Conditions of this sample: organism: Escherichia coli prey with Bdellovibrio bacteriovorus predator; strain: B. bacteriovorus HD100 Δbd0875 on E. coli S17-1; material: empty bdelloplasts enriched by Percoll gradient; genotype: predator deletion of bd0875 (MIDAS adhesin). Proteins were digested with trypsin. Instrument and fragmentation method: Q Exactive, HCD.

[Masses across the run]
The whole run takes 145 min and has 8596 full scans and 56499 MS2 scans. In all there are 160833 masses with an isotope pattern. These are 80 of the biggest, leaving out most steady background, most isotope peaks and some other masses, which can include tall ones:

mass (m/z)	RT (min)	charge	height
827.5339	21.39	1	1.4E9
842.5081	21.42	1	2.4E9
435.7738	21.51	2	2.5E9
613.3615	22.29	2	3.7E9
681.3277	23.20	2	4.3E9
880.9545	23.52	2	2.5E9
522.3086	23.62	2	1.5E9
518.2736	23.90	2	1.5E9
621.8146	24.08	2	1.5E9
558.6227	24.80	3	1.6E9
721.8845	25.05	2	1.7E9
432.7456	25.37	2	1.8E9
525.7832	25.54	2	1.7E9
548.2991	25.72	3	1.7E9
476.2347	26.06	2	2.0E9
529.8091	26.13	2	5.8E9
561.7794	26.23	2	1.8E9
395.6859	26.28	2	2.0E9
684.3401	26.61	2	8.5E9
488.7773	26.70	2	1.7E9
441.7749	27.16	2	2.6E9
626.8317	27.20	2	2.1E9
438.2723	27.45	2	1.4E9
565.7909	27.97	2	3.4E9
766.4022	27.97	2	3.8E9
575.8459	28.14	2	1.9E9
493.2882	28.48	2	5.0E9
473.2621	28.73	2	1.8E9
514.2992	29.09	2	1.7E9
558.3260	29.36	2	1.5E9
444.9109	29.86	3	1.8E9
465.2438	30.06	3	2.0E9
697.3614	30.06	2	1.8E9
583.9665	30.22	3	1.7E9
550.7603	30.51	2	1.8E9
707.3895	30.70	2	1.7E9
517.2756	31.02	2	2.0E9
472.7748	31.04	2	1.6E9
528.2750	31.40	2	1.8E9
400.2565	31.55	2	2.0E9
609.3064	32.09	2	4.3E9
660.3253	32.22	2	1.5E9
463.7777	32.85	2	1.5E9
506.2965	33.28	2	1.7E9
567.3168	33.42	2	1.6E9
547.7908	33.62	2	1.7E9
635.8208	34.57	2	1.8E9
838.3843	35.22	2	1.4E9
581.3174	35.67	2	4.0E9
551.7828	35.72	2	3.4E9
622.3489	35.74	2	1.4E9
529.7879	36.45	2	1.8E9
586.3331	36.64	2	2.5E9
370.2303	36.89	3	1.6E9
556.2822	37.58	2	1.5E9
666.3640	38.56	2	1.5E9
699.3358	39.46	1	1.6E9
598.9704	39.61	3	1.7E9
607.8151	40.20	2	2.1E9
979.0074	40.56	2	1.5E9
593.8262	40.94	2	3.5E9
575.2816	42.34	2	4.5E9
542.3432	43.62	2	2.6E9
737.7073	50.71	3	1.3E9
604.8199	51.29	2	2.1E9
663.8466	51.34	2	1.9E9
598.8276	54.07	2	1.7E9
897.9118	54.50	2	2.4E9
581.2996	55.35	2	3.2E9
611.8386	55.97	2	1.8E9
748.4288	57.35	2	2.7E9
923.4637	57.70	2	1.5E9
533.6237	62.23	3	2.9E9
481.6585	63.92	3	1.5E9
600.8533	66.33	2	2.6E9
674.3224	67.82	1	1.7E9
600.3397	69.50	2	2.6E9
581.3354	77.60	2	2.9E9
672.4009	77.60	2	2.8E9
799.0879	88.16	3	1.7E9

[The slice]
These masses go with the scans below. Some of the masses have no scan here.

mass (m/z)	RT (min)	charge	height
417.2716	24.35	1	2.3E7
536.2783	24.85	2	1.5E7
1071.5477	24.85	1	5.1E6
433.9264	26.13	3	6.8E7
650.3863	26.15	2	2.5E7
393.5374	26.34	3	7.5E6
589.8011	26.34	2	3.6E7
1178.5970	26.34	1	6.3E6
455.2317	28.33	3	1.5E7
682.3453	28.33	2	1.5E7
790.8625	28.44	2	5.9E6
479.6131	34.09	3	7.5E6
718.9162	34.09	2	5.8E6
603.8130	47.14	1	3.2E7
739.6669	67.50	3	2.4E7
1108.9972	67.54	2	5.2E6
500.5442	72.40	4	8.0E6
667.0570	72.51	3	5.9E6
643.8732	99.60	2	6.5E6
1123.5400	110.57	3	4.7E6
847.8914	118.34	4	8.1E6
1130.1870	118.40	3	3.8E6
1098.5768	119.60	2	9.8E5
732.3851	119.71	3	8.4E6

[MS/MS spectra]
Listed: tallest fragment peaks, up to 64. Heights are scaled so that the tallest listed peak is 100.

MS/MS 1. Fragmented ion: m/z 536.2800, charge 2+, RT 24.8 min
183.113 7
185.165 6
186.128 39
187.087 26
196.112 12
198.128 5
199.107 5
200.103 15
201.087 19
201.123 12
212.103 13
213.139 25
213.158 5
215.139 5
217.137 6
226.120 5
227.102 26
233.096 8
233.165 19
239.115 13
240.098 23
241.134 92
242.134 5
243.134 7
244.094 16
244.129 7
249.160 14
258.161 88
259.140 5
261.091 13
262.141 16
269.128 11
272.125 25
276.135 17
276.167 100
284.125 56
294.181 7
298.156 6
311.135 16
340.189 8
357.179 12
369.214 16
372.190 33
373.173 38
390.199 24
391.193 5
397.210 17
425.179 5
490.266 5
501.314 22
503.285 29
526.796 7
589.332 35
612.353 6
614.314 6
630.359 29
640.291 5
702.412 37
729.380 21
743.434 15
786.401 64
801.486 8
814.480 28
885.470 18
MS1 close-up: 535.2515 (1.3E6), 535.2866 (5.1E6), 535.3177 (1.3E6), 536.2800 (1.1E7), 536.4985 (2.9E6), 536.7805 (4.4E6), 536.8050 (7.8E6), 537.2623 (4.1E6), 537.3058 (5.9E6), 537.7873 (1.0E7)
Proposed peptide: WVGPEIQDK, probability 0.99
Ion assignments: 262.141: y2+ | 390.199: y3+ | 503.285: y4+ | 729.380: y6+ | 786.401: y7+ | 885.470: y8+ | 244.129: y2-H2O+ | 372.190: y3-H2O+ | 373.173: y3-NH3+ | 614.314: y5-H2O+ | 258.161: a2+ | 284.125: int(GPE) | 340.189: int(PEI) | 357.179: int(IQD) | 397.210: int(GPEI)

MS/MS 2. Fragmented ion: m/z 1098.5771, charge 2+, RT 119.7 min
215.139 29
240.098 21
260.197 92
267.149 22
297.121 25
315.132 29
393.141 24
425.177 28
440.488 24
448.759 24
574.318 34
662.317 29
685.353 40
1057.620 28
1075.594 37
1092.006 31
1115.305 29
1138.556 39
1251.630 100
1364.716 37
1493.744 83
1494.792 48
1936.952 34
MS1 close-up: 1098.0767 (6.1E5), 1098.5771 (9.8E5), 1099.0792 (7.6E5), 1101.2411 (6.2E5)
Proposed peptide: YNDLRDFLTLLEQQGELK picked at isotope +1, probability 0.90
Ion assignments: 260.197: y2+ | 574.318: y5+ | 393.141: b3+ | 662.317: b5+ | 1138.556: b9+ | 1251.630: b10+ | 1364.716: b11+ | 1493.744: b12+ | 685.353: y6-NH3+ | 215.139: int(LT)

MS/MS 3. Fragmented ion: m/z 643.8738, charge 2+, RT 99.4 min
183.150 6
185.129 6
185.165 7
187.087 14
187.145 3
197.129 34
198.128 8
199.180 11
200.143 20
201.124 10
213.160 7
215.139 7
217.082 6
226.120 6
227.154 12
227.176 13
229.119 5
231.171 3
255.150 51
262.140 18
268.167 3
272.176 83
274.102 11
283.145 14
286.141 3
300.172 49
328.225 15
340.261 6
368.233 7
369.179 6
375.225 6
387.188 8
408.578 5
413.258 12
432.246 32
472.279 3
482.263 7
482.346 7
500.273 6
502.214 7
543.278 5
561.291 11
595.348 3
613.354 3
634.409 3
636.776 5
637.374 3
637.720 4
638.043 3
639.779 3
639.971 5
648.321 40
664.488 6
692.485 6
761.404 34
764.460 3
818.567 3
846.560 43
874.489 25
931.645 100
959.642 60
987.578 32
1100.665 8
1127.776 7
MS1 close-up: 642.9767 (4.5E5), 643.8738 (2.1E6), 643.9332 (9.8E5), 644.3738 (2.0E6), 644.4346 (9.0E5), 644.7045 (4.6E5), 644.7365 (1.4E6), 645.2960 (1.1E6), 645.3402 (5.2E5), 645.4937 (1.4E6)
Proposed peptide: WLLLLSEGLDK, probability 0.99
Ion assignments: 262.140: y2+ | 375.225: y3+ | 432.246: y4+ | 561.291: y5+ | 648.321: y6+ | 761.404: y7+ | 874.489: y8+ | 987.578: y9+ | 1100.665: y10+ | 300.172: b2+ | 413.258: b3+ | 543.278: y5-H2O+ | 272.176: a2+ | 274.102: int(SEG) | 286.141: int(GLD) | 340.261: int(LLL) | 387.188: int(LSEG)

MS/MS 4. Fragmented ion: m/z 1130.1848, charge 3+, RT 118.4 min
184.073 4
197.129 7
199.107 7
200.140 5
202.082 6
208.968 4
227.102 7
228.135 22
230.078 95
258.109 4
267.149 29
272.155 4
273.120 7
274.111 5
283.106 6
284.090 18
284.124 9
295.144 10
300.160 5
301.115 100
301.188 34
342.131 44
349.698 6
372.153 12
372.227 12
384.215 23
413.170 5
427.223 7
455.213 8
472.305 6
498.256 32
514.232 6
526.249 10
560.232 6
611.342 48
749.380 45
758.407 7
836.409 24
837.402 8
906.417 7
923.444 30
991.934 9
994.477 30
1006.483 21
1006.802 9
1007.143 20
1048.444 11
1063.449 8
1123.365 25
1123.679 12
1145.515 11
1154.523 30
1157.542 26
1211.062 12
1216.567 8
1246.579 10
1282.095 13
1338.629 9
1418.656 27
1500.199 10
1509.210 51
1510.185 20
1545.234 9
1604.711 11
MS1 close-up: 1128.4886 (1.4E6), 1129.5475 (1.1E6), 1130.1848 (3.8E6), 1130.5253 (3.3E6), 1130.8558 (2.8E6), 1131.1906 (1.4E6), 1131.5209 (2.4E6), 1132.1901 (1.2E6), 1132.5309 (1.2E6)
Proposed peptide: NDAAPEDIAAIVIEPVQGEGGFYASSPAFMQR and a calcium ion in place of two protons (+37.947 Da), position not fixed by the fragments, probability 0.90
Ion assignments: 749.380: y6+ | 836.409: y7+ | 923.444: y8+ | 994.477: y9+ | 1157.542: y10+ | 1418.656: y13+ | 1604.711: y15+ | 1048.444: y19++ | 1154.523: y21++ | 1211.062: y22++ | 1246.579: y23++ | 1282.095: y24++ | 1338.629: y25++ | 1509.210: y28++ | 230.078: b2+ | 301.115: b3+ | 372.153: b4+ | 906.417: y8-NH3+ | 1145.515: y21-H2O++ | 1500.199: y28-H2O++ | 283.106: b3-H2O+ | 284.090: b3-NH3+ | 202.082: a2+ | 273.120: a3+ | 197.129: int(PV) | 199.107: int(PE-CO) | 200.140: int(VQ-CO) | 227.102: int(PE) | 228.135: int(VQ) | 258.109: int(DAA) | 342.131: int(PED) | 413.170: int(APED) | 455.213: int(PEDI) | 526.249: int(PEDIA)

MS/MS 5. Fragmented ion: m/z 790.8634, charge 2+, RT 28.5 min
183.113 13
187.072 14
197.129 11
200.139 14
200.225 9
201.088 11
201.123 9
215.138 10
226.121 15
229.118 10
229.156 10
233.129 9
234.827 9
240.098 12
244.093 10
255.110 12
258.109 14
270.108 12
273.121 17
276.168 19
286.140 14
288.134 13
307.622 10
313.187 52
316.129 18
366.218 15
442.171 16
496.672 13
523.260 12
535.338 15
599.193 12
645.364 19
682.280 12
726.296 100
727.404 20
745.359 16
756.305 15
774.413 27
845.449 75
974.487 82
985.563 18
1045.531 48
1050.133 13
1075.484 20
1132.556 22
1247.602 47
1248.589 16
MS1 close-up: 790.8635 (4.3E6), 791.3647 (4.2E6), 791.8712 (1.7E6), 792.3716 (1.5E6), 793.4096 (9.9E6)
Proposed peptide: EGFDSAEAEQQLTR, probability 0.99
Ion assignments: 276.168: y2+ | 645.364: y5+ | 774.413: y6+ | 845.449: y7+ | 974.487: y8+ | 1045.531: y9+ | 523.260: y9++ | 1132.556: y10+ | 1247.602: y11+ | 187.072: b2+ | 316.129: b3-H2O+

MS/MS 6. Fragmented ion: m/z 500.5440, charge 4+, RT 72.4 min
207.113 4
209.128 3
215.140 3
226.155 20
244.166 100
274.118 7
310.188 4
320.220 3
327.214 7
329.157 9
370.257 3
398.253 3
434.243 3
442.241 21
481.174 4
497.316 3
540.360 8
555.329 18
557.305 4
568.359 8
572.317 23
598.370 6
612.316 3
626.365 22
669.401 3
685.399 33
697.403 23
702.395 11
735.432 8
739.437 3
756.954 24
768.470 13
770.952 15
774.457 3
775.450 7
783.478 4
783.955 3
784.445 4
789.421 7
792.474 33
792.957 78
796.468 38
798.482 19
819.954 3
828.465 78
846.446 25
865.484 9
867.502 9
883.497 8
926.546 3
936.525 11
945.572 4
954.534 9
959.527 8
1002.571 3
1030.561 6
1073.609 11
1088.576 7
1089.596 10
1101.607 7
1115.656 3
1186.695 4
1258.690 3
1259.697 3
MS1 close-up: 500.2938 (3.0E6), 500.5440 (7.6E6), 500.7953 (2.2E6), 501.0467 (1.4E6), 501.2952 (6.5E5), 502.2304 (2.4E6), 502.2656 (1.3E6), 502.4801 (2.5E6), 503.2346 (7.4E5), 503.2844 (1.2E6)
Proposed peptide: VAGIRAVEIGSFLLGRDPK picked at isotope +1, probability 0.90
Ion assignments: 244.166: y2+ | 572.317: y5+ | 685.399: y6+ | 798.482: y7+ | 1089.596: y10+ | 497.316: b5+ | 568.359: b6+ | 796.468: b8+ | 226.155: y2-H2O+ | 540.360: a6+ | 768.470: a8+ | 327.214: int(GIR) | 329.157: int(GRD) | 398.253: int(AGIR) | 442.241: int(LGRD)

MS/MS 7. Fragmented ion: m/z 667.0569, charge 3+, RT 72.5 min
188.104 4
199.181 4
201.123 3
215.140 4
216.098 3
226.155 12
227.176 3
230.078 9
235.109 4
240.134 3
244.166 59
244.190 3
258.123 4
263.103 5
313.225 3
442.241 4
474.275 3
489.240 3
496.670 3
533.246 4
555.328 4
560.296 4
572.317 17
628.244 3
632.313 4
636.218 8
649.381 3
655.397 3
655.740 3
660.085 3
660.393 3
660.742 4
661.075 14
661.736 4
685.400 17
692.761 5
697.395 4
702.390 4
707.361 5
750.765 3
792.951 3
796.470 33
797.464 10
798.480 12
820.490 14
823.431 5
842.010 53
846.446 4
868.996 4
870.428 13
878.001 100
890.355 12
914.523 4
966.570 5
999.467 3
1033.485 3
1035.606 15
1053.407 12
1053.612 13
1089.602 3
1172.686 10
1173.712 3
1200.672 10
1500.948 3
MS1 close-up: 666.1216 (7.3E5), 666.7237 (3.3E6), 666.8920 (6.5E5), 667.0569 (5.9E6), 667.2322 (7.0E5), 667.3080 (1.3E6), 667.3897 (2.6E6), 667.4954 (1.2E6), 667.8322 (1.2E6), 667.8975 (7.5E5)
Proposed peptide: VAGIRAVEIGSFLLGRDPK picked at isotope +1, probability 0.99
Ion assignments: 244.166: y2+ | 572.317: y5+ | 685.400: y6+ | 798.480: y7+ | 1089.602: y10+ | 914.523: y17++ | 796.470: b8+ | 966.570: b10+ | 1053.612: b11+ | 1200.672: b12+ | 820.490: b16++ | 878.001: b17++ | 226.155: y2-H2O+ | 1035.606: b11-H2O+ | 868.996: b17-H2O++ | 1172.686: a12+ | 199.181: int(LL-CO) | 227.176: int(LL) | 235.109: int(SF) | 442.241: int(LGRD)

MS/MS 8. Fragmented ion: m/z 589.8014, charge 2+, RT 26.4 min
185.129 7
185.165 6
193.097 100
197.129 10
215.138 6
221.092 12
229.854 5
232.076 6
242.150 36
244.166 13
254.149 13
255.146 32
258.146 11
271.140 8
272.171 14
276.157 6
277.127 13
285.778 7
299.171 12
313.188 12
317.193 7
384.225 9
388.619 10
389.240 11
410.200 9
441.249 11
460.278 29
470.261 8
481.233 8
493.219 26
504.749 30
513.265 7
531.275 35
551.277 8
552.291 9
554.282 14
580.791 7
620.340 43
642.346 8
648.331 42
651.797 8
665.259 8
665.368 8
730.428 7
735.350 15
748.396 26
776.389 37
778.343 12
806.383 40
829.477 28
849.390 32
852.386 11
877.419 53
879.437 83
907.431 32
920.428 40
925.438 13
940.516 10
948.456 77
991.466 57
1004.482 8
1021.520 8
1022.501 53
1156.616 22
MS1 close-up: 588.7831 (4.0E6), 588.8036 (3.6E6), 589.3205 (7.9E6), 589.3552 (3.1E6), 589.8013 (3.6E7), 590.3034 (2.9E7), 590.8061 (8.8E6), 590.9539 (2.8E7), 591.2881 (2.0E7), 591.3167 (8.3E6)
Proposed peptide: AVAAALEQMPR, carrying a sodium ion in place of a proton (+21.982 Da) at an undetermined site, probability 0.90
Ion assignments: 272.171: y2+ | 531.275: y4+ | 504.749: y9++ | 554.282: y10++ | 242.150: b3+ | 313.188: b4+ | 384.225: b5+ | 648.331: b7+ | 776.389: b8+ | 907.431: b9+ | 1004.482: b10+ | 255.146: y2-NH3+ | 849.390: y7-NH3+ | 920.428: y8-NH3+ | 991.466: y9-NH3+ | 620.340: a7+ | 748.396: a8+ | 879.437: a9+ | 580.791: parent-H2O++

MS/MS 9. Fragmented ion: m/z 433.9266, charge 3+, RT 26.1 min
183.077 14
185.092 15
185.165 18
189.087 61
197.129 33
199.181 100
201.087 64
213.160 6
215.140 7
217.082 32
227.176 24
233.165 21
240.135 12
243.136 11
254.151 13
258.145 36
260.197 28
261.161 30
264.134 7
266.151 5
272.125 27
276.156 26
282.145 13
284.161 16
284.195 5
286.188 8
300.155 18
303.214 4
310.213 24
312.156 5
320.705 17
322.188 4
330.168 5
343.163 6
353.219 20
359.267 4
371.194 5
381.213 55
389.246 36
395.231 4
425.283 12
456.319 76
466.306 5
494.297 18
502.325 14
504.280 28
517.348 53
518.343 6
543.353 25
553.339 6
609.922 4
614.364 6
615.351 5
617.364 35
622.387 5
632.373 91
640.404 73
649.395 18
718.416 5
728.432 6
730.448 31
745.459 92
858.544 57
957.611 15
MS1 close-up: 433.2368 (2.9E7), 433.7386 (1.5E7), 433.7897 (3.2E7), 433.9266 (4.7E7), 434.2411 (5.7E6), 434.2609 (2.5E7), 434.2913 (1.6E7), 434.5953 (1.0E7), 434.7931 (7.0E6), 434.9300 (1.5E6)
Proposed peptide: AAEAVIIDTIRK, probability 0.98
Ion assignments: 303.214: y2+ | 517.348: y4+ | 632.373: y5+ | 745.459: y6+ | 858.544: y7+ | 957.611: y8+ | 272.125: b3+ | 343.163: b4+ | 286.188: y2-NH3+ | 614.364: y5-H2O+ | 615.351: y5-NH3+ | 728.432: y6-NH3+ | 282.145: int(EAV-H2O) | 300.155: int(EAV) | 312.156: int(IDT-H2O) | 330.168: int(IDT) | 371.194: int(AEAV)

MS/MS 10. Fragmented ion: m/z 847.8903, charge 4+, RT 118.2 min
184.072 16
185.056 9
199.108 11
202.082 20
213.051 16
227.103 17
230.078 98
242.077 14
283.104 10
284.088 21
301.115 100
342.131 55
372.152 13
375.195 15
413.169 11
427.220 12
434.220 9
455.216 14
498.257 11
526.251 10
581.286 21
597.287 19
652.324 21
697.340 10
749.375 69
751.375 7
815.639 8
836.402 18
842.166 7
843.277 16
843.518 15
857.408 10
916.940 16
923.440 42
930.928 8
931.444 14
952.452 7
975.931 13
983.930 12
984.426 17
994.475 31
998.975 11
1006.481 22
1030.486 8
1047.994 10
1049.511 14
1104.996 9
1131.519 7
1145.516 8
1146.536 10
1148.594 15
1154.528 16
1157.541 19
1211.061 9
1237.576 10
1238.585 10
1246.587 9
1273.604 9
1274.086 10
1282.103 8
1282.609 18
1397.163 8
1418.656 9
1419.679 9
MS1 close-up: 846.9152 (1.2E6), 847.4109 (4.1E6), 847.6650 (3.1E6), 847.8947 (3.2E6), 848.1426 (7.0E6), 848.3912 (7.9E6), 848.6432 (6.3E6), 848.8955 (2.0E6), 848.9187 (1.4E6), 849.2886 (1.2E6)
The same neutral mass as scan 4, at another charge and at about the same time. A modification may sit on another residue here, which would move the fragments between the two sites. The peaks in common include scan 4's y8+, y9+, y10+, y13+, y21++, y22++, y23++ and y24++.
Proposed peptide: NDAAPEDIAAIVIEPVQGEGGFYASSPAFMQR, carrying a calcium ion in place of two protons (+37.947 Da) at an undetermined site, probability 0.90
Ion assignments: 434.220: y3+ | 581.286: y4+ | 652.324: y5+ | 749.375: y6+ | 375.195: y6++ | 836.402: y7+ | 923.440: y8+ | 994.475: y9+ | 1157.541: y10+ | 1418.656: y13+ | 983.930: y18++ | 1104.996: y20++ | 1154.528: y21++ | 1211.061: y22++ | 1246.587: y23++ | 1282.103: y24++ | 230.078: b2+ | 301.115: b3+ | 372.152: b4+ | 1145.516: y21-H2O++ | 1237.576: y23-H2O++ | 1273.604: y24-NH3++ | 213.051: b2-NH3+ | 283.104: b3-H2O+ | 284.088: b3-NH3+ | 202.082: a2+ | 199.108: int(PE-CO) | 227.103: int(PE) | 342.131: int(PED) | 413.169: int(APED) | 455.216: int(PEDI) | 526.251: int(PEDIA) | 597.287: int(PEDIAA) | 984.426: y18++ 13C | 1282.609: y24++ 13C

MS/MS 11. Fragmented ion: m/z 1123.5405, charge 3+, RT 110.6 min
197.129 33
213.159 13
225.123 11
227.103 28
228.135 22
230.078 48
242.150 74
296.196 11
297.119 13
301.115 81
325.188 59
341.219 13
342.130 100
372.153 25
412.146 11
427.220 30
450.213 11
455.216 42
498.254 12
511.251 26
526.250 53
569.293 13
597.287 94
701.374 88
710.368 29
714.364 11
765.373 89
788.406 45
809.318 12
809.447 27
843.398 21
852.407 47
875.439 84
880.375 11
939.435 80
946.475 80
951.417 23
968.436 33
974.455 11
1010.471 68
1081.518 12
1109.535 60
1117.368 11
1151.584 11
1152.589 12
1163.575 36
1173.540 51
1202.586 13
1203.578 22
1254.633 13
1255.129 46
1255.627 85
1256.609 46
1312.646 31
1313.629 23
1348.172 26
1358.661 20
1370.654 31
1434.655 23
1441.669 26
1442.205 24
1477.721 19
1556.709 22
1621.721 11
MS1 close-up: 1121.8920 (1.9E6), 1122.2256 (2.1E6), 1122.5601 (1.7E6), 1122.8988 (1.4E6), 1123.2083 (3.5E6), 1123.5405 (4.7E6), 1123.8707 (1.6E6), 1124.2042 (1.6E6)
Proposed peptide: NDAAPEDIAAIVIEPVQGEGGFYASSPAFM(ox)QR picked at isotope +2, probability 0.90
Ion assignments: 450.213: y3+ | 597.287: y4+ | 765.373: y6+ | 852.407: y7+ | 939.435: y8+ | 1010.471: y9+ | 1173.540: y10+ | 1434.655: y13+ | 230.078: b2+ | 301.115: b3+ | 372.153: b4+ | 968.436: b10+ | 1081.518: b11+ | 701.374: y6-CH4SO+ | 788.406: y7-CH4SO+ | 875.439: y8-CH4SO+ | 946.475: y9-CH4SO+ | 1109.535: y10-CH4SO+ | 1256.609: y11-CH4SO+ | 1313.629: y12-CH4SO+ | 1370.654: y13-CH4SO+ | 1556.709: y15-CH4SO+ | 880.375: b9-NH3+ | 951.417: b10-NH3+ | 325.188: int(PVQ) | 342.130: int(PED) | 455.216: int(PEDI) | 511.251: int(PVQGE) | 526.250: int(PEDIA)

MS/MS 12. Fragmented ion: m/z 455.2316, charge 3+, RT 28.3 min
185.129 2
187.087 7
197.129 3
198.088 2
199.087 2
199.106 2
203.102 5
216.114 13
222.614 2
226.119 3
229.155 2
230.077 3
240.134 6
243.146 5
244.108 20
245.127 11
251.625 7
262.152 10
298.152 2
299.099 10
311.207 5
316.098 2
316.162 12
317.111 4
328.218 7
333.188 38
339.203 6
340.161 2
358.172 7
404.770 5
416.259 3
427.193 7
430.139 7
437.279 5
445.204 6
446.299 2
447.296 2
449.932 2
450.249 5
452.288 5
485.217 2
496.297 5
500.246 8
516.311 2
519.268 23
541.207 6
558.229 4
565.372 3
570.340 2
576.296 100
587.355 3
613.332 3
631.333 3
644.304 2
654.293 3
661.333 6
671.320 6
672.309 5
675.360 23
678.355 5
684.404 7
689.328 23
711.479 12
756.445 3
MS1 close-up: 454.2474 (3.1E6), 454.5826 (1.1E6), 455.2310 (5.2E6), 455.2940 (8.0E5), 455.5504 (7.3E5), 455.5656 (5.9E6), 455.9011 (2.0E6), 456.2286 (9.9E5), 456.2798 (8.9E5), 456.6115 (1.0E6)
Proposed peptide: KNDSMLVGWASR, probability 0.99
Ion assignments: 262.152: y2+ | 333.188: y3+ | 519.268: y4+ | 576.296: y5+ | 675.360: y6+ | 243.146: b2+ | 358.172: b3+ | 445.204: b4+ | 689.328: b6+ | 245.127: y2-NH3+ | 316.162: y3-NH3+ | 251.625: y4-NH3++ | 226.119: b2-NH3+ | 340.161: b3-H2O+ | 427.193: b4-H2O+ | 671.320: b6-H2O+ | 672.309: b6-NH3+ | 661.333: a6+ | 216.114: int(GW-CO) | 230.077: int(ND) | 244.108: int(GW) | 299.099: int(NDS-H2O) | 317.111: int(NDS)

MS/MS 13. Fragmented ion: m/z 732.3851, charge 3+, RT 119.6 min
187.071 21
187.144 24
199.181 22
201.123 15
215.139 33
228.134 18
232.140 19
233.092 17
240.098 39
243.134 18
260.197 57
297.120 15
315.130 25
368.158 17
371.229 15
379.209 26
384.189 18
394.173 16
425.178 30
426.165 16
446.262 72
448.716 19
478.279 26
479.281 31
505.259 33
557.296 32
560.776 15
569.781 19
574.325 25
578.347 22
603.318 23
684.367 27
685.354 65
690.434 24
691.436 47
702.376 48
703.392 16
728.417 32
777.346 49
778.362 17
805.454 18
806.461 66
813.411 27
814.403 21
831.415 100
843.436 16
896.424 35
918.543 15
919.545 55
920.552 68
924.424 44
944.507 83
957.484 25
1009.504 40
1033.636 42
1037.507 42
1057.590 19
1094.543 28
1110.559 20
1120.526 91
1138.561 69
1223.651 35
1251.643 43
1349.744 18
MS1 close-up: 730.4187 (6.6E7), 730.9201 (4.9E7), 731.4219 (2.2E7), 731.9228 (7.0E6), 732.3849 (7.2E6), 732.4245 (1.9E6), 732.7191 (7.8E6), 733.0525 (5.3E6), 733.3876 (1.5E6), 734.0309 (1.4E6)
Proposed peptide: YNDLRDFLTLLEQQGELK, probability 0.99
Ion assignments: 260.197: y2+ | 446.262: y4+ | 574.325: y5+ | 702.376: y6+ | 831.415: y7+ | 944.507: y8+ | 1057.590: y9+ | 924.424: b7+ | 1037.507: b8+ | 1138.561: b9+ | 569.781: b9++ | 1251.643: b10+ | 371.229: y3-H2O+ | 557.296: y5-NH3+ | 684.367: y6-H2O+ | 685.354: y6-NH3+ | 813.411: y7-H2O+ | 814.403: y7-NH3+ | 560.776: b9-H2O++ | 896.424: a7+ | 1110.559: a9+ | 1223.651: a10+ | 187.071: int(GE) | 187.144: int(LT-CO) | 215.139: int(LT) | 243.134: int(LE) | 297.120: int(QGE-H2O) | 315.130: int(QGE)

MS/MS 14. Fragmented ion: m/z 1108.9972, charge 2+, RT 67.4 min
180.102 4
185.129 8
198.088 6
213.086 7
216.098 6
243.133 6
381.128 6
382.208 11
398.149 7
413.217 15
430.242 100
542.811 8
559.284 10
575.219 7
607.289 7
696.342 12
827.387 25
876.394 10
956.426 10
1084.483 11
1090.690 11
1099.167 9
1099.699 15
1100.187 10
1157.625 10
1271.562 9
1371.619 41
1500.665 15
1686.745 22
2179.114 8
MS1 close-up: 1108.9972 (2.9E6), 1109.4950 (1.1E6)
Proposed peptide: ALQSMWETWQEMHEPGTR, probability 0.99
Ion assignments: 430.242: y4+ | 559.284: y5+ | 696.342: y6+ | 827.387: y7+ | 956.426: y8+ | 1084.483: y9+ | 1371.619: y11+ | 1500.665: y12+ | 1686.745: y13+ | 185.129: b2+ | 413.217: y4-NH3+ | 382.208: b4-H2O+ | 198.088: int(QS-H2O) | 216.098: int(QS) | 398.149: int(EMH)

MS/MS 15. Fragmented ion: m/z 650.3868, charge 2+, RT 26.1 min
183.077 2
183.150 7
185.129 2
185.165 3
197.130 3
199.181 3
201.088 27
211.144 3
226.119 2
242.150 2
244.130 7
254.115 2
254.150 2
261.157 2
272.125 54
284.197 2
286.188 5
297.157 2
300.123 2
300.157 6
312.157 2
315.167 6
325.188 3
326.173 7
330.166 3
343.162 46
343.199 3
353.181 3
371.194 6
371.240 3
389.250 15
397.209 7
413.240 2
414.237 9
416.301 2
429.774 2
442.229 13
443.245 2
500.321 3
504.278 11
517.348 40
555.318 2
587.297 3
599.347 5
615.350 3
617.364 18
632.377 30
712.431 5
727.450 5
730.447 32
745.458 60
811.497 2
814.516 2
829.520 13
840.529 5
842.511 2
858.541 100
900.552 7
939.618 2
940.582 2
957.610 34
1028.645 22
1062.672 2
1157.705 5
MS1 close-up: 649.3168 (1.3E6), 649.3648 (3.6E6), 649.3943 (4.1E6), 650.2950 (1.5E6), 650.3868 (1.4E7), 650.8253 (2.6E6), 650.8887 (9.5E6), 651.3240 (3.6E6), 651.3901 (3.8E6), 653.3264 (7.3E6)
The same neutral mass as scan 9, at another charge and at about the same time. The peaks in common include that scan's b3+, b4+, y4+, y5+, y6+, y7+ and y8+.
Proposed peptide: AAEAVIIDTIRK, probability 0.99
Ion assignments: 416.301: y3+ | 517.348: y4+ | 632.377: y5+ | 745.458: y6+ | 858.541: y7+ | 429.774: y7++ | 957.610: y8+ | 1028.645: y9+ | 1157.705: y10+ | 272.125: b3+ | 343.162: b4+ | 442.229: b5+ | 555.318: b6+ | 286.188: y2-NH3+ | 500.321: y4-NH3+ | 615.350: y5-NH3+ | 727.450: y6-H2O+ | 840.529: y7-H2O+ | 940.582: y8-NH3+ | 254.115: b3-H2O+ | 244.130: a3+ | 315.167: a4+ | 414.237: a5+ | 183.077: int(AE-H2O) | 201.088: int(AE) | 284.197: int(AVI) | 300.157: int(EAV) | 312.157: int(IDT-H2O) | 330.166: int(IDT) | 371.194: int(AEAV) | 371.240: int(TIR) | 413.240: int(EAVI)

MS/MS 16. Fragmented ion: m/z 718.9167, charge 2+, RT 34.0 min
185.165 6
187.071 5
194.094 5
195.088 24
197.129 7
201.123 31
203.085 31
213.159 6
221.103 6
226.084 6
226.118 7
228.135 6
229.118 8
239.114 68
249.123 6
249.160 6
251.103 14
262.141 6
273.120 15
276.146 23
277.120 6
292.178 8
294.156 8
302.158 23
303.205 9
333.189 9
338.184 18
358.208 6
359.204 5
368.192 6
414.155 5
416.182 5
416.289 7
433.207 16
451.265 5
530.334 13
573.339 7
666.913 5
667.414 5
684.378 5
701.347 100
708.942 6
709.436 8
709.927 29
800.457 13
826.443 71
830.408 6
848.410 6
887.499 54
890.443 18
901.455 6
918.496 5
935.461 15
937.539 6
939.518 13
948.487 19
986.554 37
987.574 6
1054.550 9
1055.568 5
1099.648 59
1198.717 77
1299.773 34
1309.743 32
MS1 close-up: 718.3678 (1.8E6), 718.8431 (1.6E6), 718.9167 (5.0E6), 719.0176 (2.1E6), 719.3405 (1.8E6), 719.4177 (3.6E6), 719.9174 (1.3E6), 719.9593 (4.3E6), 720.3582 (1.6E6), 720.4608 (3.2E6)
Proposed peptide: HTVLVSNIIGVER, probability 0.99
Ion assignments: 573.339: y5+ | 800.457: y7+ | 887.499: y8+ | 986.554: y9+ | 1099.648: y10+ | 1198.717: y11+ | 1299.773: y12+ | 239.114: b2+ | 338.184: b3+ | 451.265: b4+ | 221.103: b2-H2O+

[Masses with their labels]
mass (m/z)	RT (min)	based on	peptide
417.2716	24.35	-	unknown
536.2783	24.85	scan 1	WVGPEIQDK
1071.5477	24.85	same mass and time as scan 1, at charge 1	WVGPEIQDK
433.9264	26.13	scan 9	AAEAVIIDTIRK
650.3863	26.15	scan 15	AAEAVIIDTIRK
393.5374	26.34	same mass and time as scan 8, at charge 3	AVAAALEQMPR + a sodium ion in place of a proton (+21.982 Da) (site open)
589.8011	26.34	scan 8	AVAAALEQMPR and a sodium ion in place of a proton (+21.982 Da), position not fixed by the fragments
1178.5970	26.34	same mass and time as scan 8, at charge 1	AVAAALEQMPR with a sodium ion in place of a proton (+21.982 Da) (unlocalised)
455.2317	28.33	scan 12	KNDSMLVGWASR
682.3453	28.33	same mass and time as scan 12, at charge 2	KNDSMLVGWASR
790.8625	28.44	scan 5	EGFDSAEAEQQLTR
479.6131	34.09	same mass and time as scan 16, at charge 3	HTVLVSNIIGVER
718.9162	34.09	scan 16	HTVLVSNIIGVER
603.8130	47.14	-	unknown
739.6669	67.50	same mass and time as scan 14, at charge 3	ALQSMWETWQEMHEPGTR
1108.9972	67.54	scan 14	ALQSMWETWQEMHEPGTR
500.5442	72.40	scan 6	VAGIRAVEIGSFLLGRDPK picked at isotope +1
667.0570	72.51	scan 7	VAGIRAVEIGSFLLGRDPK picked at isotope +1
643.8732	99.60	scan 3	WLLLLSEGLDK
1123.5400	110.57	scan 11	NDAAPEDIAAIVIEPVQGEGGFYASSPAFM(ox)QR picked at isotope +2
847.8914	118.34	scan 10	NDAAPEDIAAIVIEPVQGEGGFYASSPAFMQR plus a calcium ion in place of two protons (+37.947 Da), site not determined
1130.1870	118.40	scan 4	NDAAPEDIAAIVIEPVQGEGGFYASSPAFMQR plus a calcium ion in place of two protons (+37.947 Da), site not determined
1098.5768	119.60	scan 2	YNDLRDFLTLLEQQGELK picked at isotope +1
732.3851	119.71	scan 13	YNDLRDFLTLLEQQGELK